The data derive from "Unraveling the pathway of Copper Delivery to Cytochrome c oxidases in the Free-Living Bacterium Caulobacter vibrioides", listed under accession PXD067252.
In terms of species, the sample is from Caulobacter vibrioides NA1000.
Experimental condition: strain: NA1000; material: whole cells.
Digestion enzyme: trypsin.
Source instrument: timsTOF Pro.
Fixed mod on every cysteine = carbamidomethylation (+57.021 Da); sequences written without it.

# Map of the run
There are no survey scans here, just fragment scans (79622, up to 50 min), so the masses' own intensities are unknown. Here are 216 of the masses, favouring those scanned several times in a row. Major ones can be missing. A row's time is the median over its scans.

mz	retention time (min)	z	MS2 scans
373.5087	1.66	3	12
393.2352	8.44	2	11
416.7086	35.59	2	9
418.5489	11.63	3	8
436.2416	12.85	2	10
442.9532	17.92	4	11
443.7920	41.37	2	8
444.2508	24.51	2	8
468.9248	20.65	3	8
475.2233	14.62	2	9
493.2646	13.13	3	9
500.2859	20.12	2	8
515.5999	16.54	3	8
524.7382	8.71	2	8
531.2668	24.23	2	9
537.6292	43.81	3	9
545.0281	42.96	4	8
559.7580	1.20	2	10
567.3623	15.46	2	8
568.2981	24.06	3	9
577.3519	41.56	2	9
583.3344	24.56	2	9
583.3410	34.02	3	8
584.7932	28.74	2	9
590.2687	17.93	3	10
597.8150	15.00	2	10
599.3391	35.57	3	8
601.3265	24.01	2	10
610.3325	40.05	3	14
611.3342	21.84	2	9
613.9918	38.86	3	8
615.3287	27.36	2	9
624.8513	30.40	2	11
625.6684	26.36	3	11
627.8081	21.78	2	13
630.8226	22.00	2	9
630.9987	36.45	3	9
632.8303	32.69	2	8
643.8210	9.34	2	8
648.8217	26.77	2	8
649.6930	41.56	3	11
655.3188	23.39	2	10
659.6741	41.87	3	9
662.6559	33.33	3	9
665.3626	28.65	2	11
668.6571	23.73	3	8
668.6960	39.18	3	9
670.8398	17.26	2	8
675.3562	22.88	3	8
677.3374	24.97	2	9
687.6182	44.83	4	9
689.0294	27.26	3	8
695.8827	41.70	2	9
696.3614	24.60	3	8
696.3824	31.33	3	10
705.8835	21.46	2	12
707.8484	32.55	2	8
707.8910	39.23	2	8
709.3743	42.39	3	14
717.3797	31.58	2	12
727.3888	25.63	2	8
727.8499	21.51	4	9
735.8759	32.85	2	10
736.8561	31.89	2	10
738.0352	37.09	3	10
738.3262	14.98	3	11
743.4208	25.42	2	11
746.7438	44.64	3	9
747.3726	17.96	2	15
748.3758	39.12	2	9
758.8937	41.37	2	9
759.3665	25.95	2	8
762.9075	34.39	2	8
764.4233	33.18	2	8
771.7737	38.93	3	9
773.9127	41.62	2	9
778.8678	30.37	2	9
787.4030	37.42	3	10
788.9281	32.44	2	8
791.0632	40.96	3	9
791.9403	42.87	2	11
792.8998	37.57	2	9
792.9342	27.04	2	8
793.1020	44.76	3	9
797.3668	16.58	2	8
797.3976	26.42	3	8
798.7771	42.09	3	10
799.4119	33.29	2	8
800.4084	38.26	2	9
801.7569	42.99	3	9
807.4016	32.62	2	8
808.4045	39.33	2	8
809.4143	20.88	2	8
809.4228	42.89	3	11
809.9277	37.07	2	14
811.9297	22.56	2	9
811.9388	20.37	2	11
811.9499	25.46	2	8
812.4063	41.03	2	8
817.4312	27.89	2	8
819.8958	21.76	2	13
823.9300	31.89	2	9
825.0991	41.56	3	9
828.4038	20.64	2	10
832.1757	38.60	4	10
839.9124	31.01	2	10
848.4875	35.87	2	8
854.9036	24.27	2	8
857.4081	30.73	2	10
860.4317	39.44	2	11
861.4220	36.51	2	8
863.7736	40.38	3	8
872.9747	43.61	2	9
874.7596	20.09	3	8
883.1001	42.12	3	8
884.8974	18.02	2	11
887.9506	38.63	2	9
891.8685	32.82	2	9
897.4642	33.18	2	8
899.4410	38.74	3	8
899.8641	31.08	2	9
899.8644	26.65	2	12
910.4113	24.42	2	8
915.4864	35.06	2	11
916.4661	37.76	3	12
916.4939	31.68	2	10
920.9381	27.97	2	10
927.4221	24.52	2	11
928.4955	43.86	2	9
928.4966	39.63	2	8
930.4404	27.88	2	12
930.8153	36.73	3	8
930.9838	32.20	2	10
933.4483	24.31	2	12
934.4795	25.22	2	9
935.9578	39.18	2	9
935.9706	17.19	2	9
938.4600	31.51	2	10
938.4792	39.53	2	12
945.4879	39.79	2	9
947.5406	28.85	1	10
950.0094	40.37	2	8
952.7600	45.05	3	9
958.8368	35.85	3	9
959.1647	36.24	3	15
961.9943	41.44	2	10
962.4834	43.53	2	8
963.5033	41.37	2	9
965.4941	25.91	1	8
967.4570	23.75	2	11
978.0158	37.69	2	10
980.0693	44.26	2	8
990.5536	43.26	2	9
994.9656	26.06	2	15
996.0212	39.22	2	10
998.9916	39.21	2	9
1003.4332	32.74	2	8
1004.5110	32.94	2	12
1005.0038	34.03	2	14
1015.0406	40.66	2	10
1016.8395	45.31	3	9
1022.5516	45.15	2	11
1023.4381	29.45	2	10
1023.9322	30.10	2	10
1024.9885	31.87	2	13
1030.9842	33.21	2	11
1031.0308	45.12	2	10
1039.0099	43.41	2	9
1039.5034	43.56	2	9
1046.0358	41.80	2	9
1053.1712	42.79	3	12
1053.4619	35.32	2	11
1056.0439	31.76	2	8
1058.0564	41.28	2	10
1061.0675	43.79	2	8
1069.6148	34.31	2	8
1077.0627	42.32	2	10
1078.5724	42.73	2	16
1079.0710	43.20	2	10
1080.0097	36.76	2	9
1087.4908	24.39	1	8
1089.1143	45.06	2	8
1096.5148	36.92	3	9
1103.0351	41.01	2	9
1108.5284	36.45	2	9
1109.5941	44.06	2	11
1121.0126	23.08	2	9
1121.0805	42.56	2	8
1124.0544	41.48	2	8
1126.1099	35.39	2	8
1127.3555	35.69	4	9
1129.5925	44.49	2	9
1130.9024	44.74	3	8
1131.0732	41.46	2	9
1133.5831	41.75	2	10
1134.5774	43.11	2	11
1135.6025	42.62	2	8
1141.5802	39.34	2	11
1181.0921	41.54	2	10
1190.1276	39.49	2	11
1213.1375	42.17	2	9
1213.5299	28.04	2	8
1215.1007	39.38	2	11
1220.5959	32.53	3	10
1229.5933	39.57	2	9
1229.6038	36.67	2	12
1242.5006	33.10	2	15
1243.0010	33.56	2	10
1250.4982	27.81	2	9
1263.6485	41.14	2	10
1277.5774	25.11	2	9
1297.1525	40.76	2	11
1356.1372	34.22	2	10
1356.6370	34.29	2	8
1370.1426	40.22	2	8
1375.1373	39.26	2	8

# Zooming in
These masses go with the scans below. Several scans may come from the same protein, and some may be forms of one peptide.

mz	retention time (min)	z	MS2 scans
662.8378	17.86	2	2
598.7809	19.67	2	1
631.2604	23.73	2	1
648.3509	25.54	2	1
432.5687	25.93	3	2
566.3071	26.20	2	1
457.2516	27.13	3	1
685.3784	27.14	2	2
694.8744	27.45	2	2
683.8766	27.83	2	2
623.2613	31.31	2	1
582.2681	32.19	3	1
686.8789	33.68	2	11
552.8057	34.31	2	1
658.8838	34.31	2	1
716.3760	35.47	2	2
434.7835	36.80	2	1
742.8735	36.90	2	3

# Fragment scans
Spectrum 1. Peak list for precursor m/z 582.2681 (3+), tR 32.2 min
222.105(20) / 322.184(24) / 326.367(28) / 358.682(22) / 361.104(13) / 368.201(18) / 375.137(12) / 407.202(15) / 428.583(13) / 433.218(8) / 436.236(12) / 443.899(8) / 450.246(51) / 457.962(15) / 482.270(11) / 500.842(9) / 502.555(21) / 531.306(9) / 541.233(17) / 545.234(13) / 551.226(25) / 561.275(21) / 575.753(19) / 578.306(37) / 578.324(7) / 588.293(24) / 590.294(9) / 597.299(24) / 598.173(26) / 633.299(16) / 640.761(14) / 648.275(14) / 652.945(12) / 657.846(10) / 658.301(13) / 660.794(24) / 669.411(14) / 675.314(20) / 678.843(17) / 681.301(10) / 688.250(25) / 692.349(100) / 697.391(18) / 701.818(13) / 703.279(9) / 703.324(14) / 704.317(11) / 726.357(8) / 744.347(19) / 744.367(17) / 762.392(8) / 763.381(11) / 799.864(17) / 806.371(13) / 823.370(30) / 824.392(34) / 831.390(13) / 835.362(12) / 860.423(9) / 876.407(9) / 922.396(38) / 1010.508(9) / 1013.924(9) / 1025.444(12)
Suggested sequence: ETIRDFCMNQQFR (moderate, 70%); alternatively ETLRDFCMNQQFR (very weak, 30%)
The I/L forms fit the peaks equally well.
Peak identities (best match): 322.184 -> y2; 450.246 -> y3; 578.306 -> y4; 692.349 -> y5; 762.392 -> b6; 922.396 -> b7; 648.275 -> b10²⁺; 433.218 -> y3-NH3; 561.275 -> y4-NH3; 675.314 -> y5-NH3; 806.371 -> y6-NH3; 799.864 -> y12-NH3²⁺; 482.270 -> b4-H2O; 597.299 -> b5-H2O; 744.367 -> b6-H2O

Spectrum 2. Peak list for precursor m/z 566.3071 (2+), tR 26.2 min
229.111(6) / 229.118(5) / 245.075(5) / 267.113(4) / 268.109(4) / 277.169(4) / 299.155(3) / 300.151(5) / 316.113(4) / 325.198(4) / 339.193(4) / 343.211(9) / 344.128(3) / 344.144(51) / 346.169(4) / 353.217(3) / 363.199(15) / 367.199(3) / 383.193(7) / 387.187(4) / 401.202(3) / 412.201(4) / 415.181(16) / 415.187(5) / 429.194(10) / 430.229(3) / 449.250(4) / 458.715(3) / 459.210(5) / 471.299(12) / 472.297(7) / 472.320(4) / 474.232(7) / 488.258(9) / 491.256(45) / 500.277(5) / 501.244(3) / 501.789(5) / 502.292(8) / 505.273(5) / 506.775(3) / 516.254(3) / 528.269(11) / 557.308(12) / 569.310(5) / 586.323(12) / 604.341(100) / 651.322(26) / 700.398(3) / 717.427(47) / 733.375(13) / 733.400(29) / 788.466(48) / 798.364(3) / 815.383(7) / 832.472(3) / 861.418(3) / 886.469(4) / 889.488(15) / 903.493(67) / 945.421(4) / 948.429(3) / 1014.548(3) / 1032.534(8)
Suggested sequence: ELGVFDKPAR (strong, 90%)
Peak identities: 343.211 -> y3; 471.299 -> y4; 586.323 -> y5; 733.400 -> y6; 367.199 -> y6²⁺; 832.472 -> y7; 889.488 -> y8; 501.789 -> y9²⁺; 300.151 -> b3; 886.469 -> b8; 325.198 -> y3-H2O; 569.310 -> y5-NH3; 557.308 -> precursor-H2O²⁺
Further peaks fit a co-eluting peptide: VEDAILQSTR/2 at m/z 566.30, with 229.118 -> b2; 344.144 -> b3; 363.199 -> y3; 415.181 -> b4; 491.256 -> y4; 528.269 -> b5; 604.341 -> y5; 717.427 -> y6; 788.466 -> y7; 903.493 -> y8; 1032.534 -> y9

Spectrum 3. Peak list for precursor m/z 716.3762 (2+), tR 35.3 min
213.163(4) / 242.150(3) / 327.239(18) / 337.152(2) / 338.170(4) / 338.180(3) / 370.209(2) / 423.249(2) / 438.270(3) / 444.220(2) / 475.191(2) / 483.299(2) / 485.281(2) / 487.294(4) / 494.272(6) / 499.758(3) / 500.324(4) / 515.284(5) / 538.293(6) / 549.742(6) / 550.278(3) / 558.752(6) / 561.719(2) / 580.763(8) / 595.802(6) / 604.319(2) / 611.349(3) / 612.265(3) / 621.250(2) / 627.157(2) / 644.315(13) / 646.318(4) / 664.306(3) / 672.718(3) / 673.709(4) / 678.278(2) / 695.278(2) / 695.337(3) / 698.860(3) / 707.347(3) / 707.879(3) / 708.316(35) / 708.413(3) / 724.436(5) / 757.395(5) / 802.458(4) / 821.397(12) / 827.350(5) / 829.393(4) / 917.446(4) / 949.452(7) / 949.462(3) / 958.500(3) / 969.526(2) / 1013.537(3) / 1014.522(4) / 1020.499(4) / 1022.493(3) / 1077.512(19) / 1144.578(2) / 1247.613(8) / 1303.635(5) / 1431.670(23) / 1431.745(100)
Suggested sequence: LAGLGAQLPM(+15.99)GTMR (weak, 60%); alternatively LAGLGAQLPMGTM(+15.99)R (weak, 40%)
Localization is not certain.
Peak identities (best match): 708.316 -> y6; 821.397 -> y7; 949.462 -> y8; 1020.499 -> y9; 1077.512 -> y10; 595.802 -> y11²⁺; 1247.613 -> y12; 242.150 -> b3; 483.299 -> b6; 611.349 -> b7; 724.436 -> b8; 644.315 -> y6-CH4SO; 1431.745 -> precursor; 370.209 -> LGAQ internal

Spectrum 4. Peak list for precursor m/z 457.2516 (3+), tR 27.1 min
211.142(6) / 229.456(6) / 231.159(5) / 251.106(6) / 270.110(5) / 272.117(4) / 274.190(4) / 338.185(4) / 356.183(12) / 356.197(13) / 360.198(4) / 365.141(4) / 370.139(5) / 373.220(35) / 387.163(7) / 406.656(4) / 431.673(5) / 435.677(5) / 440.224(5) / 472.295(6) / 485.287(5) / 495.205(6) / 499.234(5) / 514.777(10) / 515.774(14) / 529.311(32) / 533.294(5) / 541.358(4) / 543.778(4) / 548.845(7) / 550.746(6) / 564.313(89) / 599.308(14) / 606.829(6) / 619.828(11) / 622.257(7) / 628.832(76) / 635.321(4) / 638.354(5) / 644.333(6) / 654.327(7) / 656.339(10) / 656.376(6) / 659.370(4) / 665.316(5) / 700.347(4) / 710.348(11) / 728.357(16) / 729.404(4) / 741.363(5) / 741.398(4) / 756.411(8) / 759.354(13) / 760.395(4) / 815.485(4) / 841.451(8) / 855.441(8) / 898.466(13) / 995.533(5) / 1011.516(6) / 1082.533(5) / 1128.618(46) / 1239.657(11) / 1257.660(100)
Suggested sequence: IEVLRDDGVPTR (very strong, 99%)
Peak identities: 373.220 -> y3; 472.295 -> y4; 529.311 -> y5; 644.333 -> y6; 759.354 -> y7; 514.777 -> y9²⁺; 564.313 -> y10²⁺; 628.832 -> y11²⁺; 841.451 -> b7; 898.466 -> b8; 356.197 -> y3-NH3; 741.363 -> y7-H2O; 1011.516 -> y9-NH3; 619.828 -> y11-H2O²⁺; 387.163 -> RDD internal

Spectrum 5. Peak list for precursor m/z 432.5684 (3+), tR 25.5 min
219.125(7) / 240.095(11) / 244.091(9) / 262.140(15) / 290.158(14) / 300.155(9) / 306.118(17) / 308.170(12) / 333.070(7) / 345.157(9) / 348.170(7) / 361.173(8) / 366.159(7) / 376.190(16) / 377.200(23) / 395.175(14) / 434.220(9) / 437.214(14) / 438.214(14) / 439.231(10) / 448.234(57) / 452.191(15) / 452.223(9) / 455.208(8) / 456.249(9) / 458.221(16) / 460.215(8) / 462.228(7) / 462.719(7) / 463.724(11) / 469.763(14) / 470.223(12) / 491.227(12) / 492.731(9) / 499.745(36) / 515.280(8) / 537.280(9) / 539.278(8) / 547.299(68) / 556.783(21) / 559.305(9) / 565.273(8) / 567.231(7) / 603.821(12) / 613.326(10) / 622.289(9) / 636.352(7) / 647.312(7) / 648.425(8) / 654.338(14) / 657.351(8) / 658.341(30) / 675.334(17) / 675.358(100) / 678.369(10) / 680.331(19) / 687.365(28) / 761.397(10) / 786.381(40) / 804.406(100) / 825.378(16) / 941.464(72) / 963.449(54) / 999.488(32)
Suggested sequence: ALIGHEQVAAMR (very strong, 99%)
Peak identities: 377.200 -> y3; 448.234 -> y4; 547.299 -> y5; 675.358 -> y6; 804.406 -> y7; 941.464 -> y8; 499.745 -> y9²⁺; 658.341 -> y6-NH3; 786.381 -> y7-H2O; 462.228 -> y8-H2O²⁺; 462.719 -> y8-NH3²⁺; 491.227 -> y9-NH3²⁺; 603.821 -> y11-H2O²⁺; 308.170 -> IGH internal; 437.214 -> IGHE internal; 452.191 -> GHEQ internal

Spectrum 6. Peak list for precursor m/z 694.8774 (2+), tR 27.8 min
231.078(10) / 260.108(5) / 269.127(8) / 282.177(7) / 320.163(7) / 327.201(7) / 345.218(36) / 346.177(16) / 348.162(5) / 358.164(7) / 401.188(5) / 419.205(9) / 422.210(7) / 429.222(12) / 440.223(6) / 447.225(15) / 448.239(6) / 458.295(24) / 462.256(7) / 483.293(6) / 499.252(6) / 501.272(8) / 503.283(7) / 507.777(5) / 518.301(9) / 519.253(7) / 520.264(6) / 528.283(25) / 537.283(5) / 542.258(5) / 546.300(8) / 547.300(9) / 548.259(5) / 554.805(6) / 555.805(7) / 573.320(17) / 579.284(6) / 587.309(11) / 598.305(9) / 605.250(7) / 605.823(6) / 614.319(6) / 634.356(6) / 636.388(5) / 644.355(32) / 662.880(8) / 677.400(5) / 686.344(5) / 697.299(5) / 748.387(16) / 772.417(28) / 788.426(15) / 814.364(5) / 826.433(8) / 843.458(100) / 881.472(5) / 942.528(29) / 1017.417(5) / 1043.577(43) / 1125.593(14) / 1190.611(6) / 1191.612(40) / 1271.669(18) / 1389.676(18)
Suggested sequence: VVM(+15.99)TVAQADLPTK (very strong, 99%)
Peak identities: 345.218 -> y3; 458.295 -> y4; 573.320 -> y5; 644.355 -> y6; 772.417 -> y7; 843.458 -> y8; 942.528 -> y9; 1043.577 -> y10; 1190.611 -> y11; 346.177 -> b3; 447.225 -> b4; 546.300 -> b5; 327.201 -> y3-H2O; 826.433 -> y8-NH3; 1271.669 -> y12-H2O; 429.222 -> b4-H2O; 528.283 -> b5-H2O; 518.301 -> a5; 662.880 -> precursor-CH4SO²⁺

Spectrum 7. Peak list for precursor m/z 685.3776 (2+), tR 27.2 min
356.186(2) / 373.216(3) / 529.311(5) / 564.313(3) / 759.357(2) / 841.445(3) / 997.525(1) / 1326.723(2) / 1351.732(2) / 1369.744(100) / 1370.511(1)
The same neutral mass as scan 4, at another charge and at about the same time. Recurring here: scan 4's b7, y3, y5, y7 and y10²⁺.
Suggested sequence: IEVLRDDGVPTR (strong, 90%)
Peak identities: 373.216 -> y3; 529.311 -> y5; 759.357 -> y7; 564.313 -> y10²⁺; 841.445 -> b7; 997.525 -> b9; 1369.744 -> precursor

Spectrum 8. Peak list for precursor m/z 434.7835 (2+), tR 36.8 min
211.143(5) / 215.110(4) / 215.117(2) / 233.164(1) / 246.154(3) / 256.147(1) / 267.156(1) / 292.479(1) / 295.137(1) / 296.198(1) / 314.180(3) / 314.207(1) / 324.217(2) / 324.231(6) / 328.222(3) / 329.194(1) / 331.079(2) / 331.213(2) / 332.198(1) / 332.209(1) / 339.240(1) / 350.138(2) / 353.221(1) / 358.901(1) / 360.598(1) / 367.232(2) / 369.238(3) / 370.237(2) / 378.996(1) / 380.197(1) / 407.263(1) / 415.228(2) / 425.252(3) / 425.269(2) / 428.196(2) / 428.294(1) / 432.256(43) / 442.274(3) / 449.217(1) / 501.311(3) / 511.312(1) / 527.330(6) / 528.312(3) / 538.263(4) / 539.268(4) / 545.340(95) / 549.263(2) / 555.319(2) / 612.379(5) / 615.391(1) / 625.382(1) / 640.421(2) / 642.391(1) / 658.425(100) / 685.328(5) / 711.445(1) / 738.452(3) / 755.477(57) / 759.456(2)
Suggested sequence: LPLLTVGR (very strong, 99%)
Peak identities: 432.256 -> y4; 545.340 -> y5; 658.425 -> y6; 755.477 -> y7; 211.143 -> b2; 324.231 -> b3; 215.117 -> y2-NH3; 314.180 -> y3-NH3; 415.228 -> y4-NH3; 527.330 -> y5-H2O; 528.312 -> y5-NH3; 738.452 -> y7-NH3; 369.238 -> y7-H2O²⁺; 296.198 -> LTV-H2O internal; 314.207 -> LTV internal; 328.222 -> LLT internal

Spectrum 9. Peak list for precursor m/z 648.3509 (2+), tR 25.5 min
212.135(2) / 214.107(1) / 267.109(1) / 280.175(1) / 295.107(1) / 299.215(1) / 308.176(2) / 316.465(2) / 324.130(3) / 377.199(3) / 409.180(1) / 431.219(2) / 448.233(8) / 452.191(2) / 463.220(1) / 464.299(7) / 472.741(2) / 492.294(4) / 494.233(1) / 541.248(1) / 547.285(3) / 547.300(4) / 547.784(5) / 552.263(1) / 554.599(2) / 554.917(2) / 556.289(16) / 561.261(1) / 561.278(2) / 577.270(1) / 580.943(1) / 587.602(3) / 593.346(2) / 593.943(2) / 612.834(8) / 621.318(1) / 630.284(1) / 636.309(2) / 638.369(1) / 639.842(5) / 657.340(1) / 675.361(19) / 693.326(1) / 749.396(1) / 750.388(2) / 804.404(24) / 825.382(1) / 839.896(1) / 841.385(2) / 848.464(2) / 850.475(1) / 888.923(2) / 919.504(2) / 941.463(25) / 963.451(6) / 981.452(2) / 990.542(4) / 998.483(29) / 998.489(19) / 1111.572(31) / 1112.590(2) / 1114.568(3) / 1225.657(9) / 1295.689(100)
The same neutral mass as scan 5, in a different charge state and at about the same time. The peaks in common include scan 5's y3, y4, y5, y6, y7 and y8.
Suggested sequence: ALIGHEQVAAMR (very strong, 99%)
Peak identities: 377.199 -> y3; 448.233 -> y4; 547.300 -> y5; 675.361 -> y6; 804.404 -> y7; 941.463 -> y8; 998.483 -> y9; 1111.572 -> y10; 556.289 -> y10²⁺; 612.834 -> y11²⁺; 492.294 -> b5; 749.396 -> b7; 848.464 -> b8; 919.504 -> b9; 990.542 -> b10; 981.452 -> y9-NH3; 547.285 -> y10-H2O²⁺; 547.784 -> y10-NH3²⁺; 464.299 -> a5; 639.842 -> precursor-NH3²⁺; 1295.689 -> precursor; 267.109 -> HE internal; 324.130 -> GHE internal; 452.191 -> GHEQ internal; 494.233 -> HEQV internal

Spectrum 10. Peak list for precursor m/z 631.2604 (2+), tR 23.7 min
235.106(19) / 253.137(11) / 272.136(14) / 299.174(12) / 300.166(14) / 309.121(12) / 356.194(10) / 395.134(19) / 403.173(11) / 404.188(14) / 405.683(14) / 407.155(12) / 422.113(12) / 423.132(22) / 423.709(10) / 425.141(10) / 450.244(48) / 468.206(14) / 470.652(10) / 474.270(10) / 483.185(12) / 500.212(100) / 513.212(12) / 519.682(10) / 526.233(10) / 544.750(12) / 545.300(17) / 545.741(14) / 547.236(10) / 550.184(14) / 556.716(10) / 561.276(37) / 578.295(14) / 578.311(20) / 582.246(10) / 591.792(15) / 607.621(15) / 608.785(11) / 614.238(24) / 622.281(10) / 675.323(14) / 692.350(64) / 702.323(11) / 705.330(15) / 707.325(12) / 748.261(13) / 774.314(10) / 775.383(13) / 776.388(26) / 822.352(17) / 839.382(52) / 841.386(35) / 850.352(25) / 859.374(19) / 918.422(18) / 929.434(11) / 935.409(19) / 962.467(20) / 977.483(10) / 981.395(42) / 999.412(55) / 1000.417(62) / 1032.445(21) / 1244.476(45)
Suggested sequence: DFCM(+15.99)NQQFR (very strong, 99%)
Peak identities: 450.244 -> y3; 578.311 -> y4; 692.350 -> y5; 839.382 -> y6; 999.412 -> y7; 500.212 -> y7²⁺; 423.132 -> b3; 561.276 -> y4-NH3; 675.323 -> y5-NH3; 775.383 -> y6-CH4SO; 822.352 -> y6-NH3; 935.409 -> y7-CH4SO; 235.106 -> a2; 395.134 -> a3; 422.113 -> CM(+15.99)N internal; 1000.417 -> y7 M+1

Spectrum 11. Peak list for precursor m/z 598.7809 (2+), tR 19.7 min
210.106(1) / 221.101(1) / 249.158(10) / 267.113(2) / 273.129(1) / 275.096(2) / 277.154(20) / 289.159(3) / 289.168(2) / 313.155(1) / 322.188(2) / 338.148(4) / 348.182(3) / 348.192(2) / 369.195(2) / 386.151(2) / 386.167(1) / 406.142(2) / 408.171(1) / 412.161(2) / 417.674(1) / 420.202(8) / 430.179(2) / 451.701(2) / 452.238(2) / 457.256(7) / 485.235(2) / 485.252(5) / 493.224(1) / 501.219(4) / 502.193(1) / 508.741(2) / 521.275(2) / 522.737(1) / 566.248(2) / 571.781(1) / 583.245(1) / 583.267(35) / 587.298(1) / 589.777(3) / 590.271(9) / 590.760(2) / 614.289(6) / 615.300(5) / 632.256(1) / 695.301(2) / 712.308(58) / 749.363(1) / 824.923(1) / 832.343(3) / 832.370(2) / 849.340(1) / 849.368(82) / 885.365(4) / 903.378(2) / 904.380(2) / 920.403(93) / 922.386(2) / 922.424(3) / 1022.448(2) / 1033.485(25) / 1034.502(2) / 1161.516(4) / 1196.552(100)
Suggested sequence: YLAHEYMNR (very strong, 99%)
Peak identities: 289.159 -> y2; 420.202 -> y3; 583.267 -> y4; 712.308 -> y5; 849.368 -> y6; 920.403 -> y7; 1033.485 -> y8; 277.154 -> b2; 348.192 -> b3; 485.252 -> b4; 614.289 -> b5; 1022.448 -> b8; 832.343 -> y6-NH3; 903.378 -> y7-NH3; 451.701 -> y7-H2O²⁺; 508.741 -> y8-NH3²⁺; 249.158 -> a2; 457.256 -> a4; 589.777 -> precursor-H2O²⁺; 590.271 -> precursor-NH3²⁺; 1196.552 -> precursor; 322.188 -> LAH internal; 338.148 -> AHE internal; 904.380 -> y7-NH3 M+1

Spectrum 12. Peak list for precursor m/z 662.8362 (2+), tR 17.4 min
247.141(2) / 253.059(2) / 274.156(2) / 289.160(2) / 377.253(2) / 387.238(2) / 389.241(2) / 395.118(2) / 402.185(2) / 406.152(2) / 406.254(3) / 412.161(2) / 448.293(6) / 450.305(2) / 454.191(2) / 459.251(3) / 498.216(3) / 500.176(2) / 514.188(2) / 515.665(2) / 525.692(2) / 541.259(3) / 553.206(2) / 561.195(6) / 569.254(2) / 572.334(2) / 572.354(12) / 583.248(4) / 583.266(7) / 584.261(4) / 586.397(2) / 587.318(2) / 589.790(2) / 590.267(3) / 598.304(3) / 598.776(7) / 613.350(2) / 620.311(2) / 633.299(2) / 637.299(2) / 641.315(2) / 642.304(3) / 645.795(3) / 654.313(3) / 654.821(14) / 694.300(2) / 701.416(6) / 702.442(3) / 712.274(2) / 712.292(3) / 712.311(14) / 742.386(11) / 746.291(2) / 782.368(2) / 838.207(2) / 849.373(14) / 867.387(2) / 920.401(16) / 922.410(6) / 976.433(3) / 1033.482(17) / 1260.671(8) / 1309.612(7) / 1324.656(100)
Relative to scan 11, the neutral mass is about 128.11 Da heavier. Shared peaks include scan 11's y2, y4, y5, y6, y7 and y8. Shifted by that mass: that scan's b4 to 613.350 (b5 here), b5 to 742.386 (b6 here).
Suggested sequence: KYLAHEYMNR (strong, 90%)
Peak identities: 289.160 -> y2; 583.266 -> y4; 712.311 -> y5; 849.373 -> y6; 920.401 -> y7; 1033.482 -> y8; 598.776 -> y9²⁺; 613.350 -> b5; 742.386 -> b6; 694.300 -> y5-H2O; 590.267 -> y9-NH3²⁺; 274.156 -> b2-H2O; 387.238 -> b3-H2O; 377.253 -> a3; 654.313 -> precursor-NH3²⁺

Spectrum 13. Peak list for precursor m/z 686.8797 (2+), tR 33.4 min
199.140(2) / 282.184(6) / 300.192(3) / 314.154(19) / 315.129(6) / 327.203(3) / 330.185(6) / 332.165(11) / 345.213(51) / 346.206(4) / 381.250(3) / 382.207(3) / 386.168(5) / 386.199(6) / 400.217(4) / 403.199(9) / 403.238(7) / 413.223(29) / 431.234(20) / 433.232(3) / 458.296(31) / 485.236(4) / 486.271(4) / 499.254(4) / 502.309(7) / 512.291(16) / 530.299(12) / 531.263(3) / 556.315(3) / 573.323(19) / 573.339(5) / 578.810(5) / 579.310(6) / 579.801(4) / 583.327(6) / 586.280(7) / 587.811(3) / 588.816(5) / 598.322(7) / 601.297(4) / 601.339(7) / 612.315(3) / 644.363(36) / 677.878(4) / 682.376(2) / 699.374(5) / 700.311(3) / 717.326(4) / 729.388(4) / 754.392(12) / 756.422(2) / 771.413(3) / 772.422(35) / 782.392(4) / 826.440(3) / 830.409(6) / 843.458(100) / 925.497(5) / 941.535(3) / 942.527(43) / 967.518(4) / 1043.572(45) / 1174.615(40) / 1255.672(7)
Relative to scan 6, the neutral mass is about 16.00 Da lighter. Shared peaks include that scan's y3, y4, y5, y6, y7, y8, y9 and y10. Moved by the same mass: that scan's b3 to 330.185, b4 to 431.234, b5 to 530.299, y11 to 1174.615.
Suggested sequence: VVMTVAQADLPTK (very strong, 99%)
Peak identities: 345.213 -> y3; 458.296 -> y4; 573.323 -> y5; 644.363 -> y6; 772.422 -> y7; 843.458 -> y8; 942.527 -> y9; 1043.572 -> y10; 1174.615 -> y11; 587.811 -> y11²⁺; 330.185 -> b3; 431.234 -> b4; 530.299 -> b5; 601.339 -> b6; 729.388 -> b7; 327.203 -> y3-H2O; 826.440 -> y8-NH3; 925.497 -> y9-NH3; 578.810 -> y11-H2O²⁺; 1255.672 -> y12-H2O; 413.223 -> b4-H2O; 512.291 -> b5-H2O; 583.327 -> b6-H2O; 403.238 -> a4; 502.309 -> a5; 573.339 -> a6; 677.878 -> precursor-H2O²⁺; 314.154 -> VMT-H2O internal; 315.129 -> QAD internal; 332.165 -> VMT internal; 386.168 -> AQAD internal; 400.217 -> TVAQ internal; 403.199 -> MTVA internal; 579.310 -> y11-H2O²⁺ M+1

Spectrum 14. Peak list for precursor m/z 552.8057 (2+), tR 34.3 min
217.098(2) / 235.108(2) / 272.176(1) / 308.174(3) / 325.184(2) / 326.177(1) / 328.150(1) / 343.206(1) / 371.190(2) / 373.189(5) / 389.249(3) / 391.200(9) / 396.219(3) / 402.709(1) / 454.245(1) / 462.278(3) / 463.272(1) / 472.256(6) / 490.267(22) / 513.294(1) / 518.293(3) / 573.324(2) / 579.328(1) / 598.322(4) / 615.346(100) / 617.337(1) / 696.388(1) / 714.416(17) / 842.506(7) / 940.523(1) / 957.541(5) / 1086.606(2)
Suggested sequence: FDKVPETLR (very strong, 99%)
Peak identities: 389.249 -> y3; 518.293 -> y4; 615.346 -> y5; 308.174 -> y5²⁺; 714.416 -> y6; 842.506 -> y7; 957.541 -> y8; 391.200 -> b3; 490.267 -> b4; 598.322 -> y5-NH3; 940.523 -> y8-NH3; 373.189 -> b3-H2O; 472.256 -> b4-H2O; 235.108 -> a2; 328.150 -> PET internal

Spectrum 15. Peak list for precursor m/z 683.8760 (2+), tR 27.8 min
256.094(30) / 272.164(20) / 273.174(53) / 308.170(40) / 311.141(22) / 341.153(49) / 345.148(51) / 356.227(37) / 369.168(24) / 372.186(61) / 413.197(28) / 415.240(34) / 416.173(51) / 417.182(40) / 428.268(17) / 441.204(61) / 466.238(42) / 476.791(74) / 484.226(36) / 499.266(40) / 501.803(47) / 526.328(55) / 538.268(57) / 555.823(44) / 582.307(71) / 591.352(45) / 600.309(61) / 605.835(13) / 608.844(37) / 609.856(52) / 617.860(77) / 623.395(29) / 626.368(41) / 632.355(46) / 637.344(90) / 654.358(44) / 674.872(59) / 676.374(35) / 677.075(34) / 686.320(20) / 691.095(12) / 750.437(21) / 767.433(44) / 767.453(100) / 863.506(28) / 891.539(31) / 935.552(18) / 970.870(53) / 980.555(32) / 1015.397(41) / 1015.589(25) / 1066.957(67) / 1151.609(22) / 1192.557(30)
Suggested sequence: DAAGTALLPERPR (strong, 90%)
Peak identities: 428.268 -> y3; 654.358 -> y5; 767.453 -> y6; 626.368 -> y12²⁺; 416.173 -> b5; 600.309 -> b7; 637.344 -> y5-NH3; 750.437 -> y6-NH3; 863.506 -> y7-NH3; 617.860 -> y12-NH3²⁺; 674.872 -> precursor-H2O²⁺

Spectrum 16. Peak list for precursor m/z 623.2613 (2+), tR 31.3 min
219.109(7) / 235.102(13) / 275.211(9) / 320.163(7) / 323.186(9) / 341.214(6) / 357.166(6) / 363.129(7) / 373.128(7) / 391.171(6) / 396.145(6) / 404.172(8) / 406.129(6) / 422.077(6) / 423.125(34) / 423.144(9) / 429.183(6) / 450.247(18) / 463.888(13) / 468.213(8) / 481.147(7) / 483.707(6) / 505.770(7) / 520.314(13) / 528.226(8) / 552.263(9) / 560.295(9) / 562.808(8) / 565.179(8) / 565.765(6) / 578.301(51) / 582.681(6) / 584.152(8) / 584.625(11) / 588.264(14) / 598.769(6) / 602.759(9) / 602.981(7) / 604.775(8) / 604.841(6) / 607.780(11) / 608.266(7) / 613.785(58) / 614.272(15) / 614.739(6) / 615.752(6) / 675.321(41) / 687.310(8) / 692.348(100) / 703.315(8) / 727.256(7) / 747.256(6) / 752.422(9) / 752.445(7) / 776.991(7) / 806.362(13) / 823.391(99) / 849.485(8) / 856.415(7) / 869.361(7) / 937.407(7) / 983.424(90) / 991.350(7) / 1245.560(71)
Compared with scan 10, this peptide measures about 16.00 Da lighter. The peaks in common include that scan's b3, y3, y4 and y5. Moved by the same mass: that scan's y6 to 823.391, y7 to 983.424.
Suggested sequence: DFCMNQQFR (very strong, 99%)
Peak identities: 450.247 -> y3; 578.301 -> y4; 692.348 -> y5; 823.391 -> y6; 983.424 -> y7; 423.125 -> b3; 560.295 -> y4-H2O; 675.321 -> y5-NH3; 806.362 -> y6-NH3; 483.707 -> y7-NH3²⁺; 614.739 -> precursor-NH3²⁺

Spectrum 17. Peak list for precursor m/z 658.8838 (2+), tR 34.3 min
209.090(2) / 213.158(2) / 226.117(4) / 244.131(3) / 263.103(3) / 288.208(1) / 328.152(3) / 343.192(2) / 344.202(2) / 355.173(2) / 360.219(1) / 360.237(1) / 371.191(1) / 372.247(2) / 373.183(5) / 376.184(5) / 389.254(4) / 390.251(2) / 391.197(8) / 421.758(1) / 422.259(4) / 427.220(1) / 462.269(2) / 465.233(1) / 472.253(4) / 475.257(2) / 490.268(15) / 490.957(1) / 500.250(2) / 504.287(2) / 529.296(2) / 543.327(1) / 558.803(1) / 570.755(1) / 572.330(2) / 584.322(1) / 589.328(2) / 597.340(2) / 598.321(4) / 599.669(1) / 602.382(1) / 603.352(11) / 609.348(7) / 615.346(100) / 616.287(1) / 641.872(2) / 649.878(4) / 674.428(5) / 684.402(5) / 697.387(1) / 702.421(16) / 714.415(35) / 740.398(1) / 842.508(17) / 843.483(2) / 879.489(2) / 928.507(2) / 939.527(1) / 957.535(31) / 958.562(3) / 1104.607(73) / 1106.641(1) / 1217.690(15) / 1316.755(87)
Relative to scan 14, the neutral mass is about 212.16 Da heavier. The peaks in common include that scan's y3, y5, y6, y7 and y8. Shifted by that mass: that scan's b3 to 603.352 (b5 here), b4 to 702.421 (b6 here).
Suggested sequence: VIFDKVPETLR (very strong, 99%)
Peak identities: 288.208 -> y2; 389.254 -> y3; 615.346 -> y5; 714.415 -> y6; 842.508 -> y7; 421.758 -> y7²⁺; 957.535 -> y8; 1104.607 -> y9; 1217.690 -> y10; 609.348 -> y10²⁺; 213.158 -> b2; 475.257 -> b4; 603.352 -> b5; 702.421 -> b6; 928.507 -> b8; 597.340 -> y5-H2O; 598.321 -> y5-NH3; 697.387 -> y6-NH3; 939.527 -> y8-H2O; 684.402 -> b6-H2O; 674.428 -> a6; 649.878 -> precursor-H2O²⁺; 1316.755 -> precursor; 244.131 -> DK internal; 263.103 -> FD internal; 328.152 -> PET internal; 376.184 -> IFD internal; 391.197 -> FDK internal; 427.220 -> VPET internal; 490.268 -> FDKV internal

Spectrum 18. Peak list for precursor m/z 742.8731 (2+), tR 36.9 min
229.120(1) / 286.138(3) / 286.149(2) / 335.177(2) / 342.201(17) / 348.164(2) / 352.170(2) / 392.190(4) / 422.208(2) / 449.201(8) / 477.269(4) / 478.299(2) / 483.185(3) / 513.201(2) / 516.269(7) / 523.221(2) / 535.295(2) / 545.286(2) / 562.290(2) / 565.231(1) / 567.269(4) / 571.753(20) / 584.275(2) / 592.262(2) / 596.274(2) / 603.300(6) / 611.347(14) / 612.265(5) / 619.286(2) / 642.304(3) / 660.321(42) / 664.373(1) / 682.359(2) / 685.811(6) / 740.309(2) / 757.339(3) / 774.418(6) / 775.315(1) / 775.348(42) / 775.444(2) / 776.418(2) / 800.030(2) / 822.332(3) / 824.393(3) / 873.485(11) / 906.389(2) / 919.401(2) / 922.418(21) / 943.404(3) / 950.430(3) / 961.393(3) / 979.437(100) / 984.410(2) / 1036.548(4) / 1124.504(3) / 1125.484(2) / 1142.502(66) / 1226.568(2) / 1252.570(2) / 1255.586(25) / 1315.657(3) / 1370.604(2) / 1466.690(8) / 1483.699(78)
Suggested sequence: VADYYVYPLPER (strong, 90%)
Peak identities: 611.347 -> y5; 774.418 -> y6; 873.485 -> y7; 1036.548 -> y8; 286.138 -> b3; 449.201 -> b4; 612.265 -> b5; 286.149 -> y2-H2O
Further peaks fit a co-eluting peptide: IDIYGFDGSFHGR/2 at m/z 742.35, with 229.120 -> b2; 342.201 -> b3; 516.269 -> y4; 562.290 -> b5; 603.300 -> y5; 660.321 -> y6; 775.348 -> y7; 922.418 -> y8; 979.437 -> y9; 1142.502 -> y10; 1255.586 -> y11; 1370.604 -> y12

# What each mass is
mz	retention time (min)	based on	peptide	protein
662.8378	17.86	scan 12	KYLAHEYMNR	Methyltransferase (A0A0H3C8J9)
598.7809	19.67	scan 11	YLAHEYMNR	Methyltransferase (A0A0H3C8J9)
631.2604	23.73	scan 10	DFCM(+15.99)NQQFR	Methyltransferase (A0A0H3C8J9)
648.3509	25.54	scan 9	ALIGHEQVAAMR	Methyltransferase (A0A0H3C8J9)
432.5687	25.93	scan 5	ALIGHEQVAAMR	Methyltransferase (A0A0H3C8J9)
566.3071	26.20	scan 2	ELGVFDKPAR	norM
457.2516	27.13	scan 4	IEVLRDDGVPTR	DUF4139 domain-containing protein (A0A0H3C8L8)
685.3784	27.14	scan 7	IEVLRDDGVPTR	DUF4139 domain-containing protein (A0A0H3C8L8)
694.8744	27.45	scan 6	VVM(+15.99)TVAQADLPTK	Methyltransferase (A0A0H3C8J9)
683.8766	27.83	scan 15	DAAGTALLPERPR	norM
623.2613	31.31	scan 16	DFCMNQQFR	Methyltransferase (A0A0H3C8J9)
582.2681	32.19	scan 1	ETIRDFCMNQQFR (I or L uncertain)	Methyltransferase (A0A0H3C8J9)
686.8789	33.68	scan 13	VVMTVAQADLPTK	Methyltransferase (A0A0H3C8J9)
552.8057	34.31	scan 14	FDKVPETLR	DUF4139 domain-containing protein (A0A0H3C8L8)
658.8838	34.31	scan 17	VIFDKVPETLR	DUF4139 domain-containing protein (A0A0H3C8L8)
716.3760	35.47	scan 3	LAGLGAQLPM(+15.99)GTMR (site uncertain)	DUF4139 domain-containing protein (A0A0H3C8L8)
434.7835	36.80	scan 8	LPLLTVGR	Methyltransferase (A0A0H3C8J9)
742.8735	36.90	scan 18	VADYYVYPLPER	DUF4139 domain-containing protein (A0A0H3C8L8)

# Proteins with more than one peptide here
- Scans 1, 5, 6, 8, 9, 10, 11, 12, 13 and 16: 7 peptides of Methyltransferase (CCNA_01069, A0A0H3C8J9). These scans cover residues 30-37, 220-229, 283-295, 305-316 and 320-332 of its 511 residues.
- Scans 2 and 15: 2 peptides of Probable multidrug resistance protein NorM (norM, P58163). These scans cover residues 10-22 and 241-250 of its 471 residues.
- Scans 3, 4, 7, 14, 17 and 18: 5 peptides of DUF4139 domain-containing protein (CCNA_01090, A0A0H3C8L8). These scans cover residues 134-156, 258-269 and 321-334 of its 456 residues.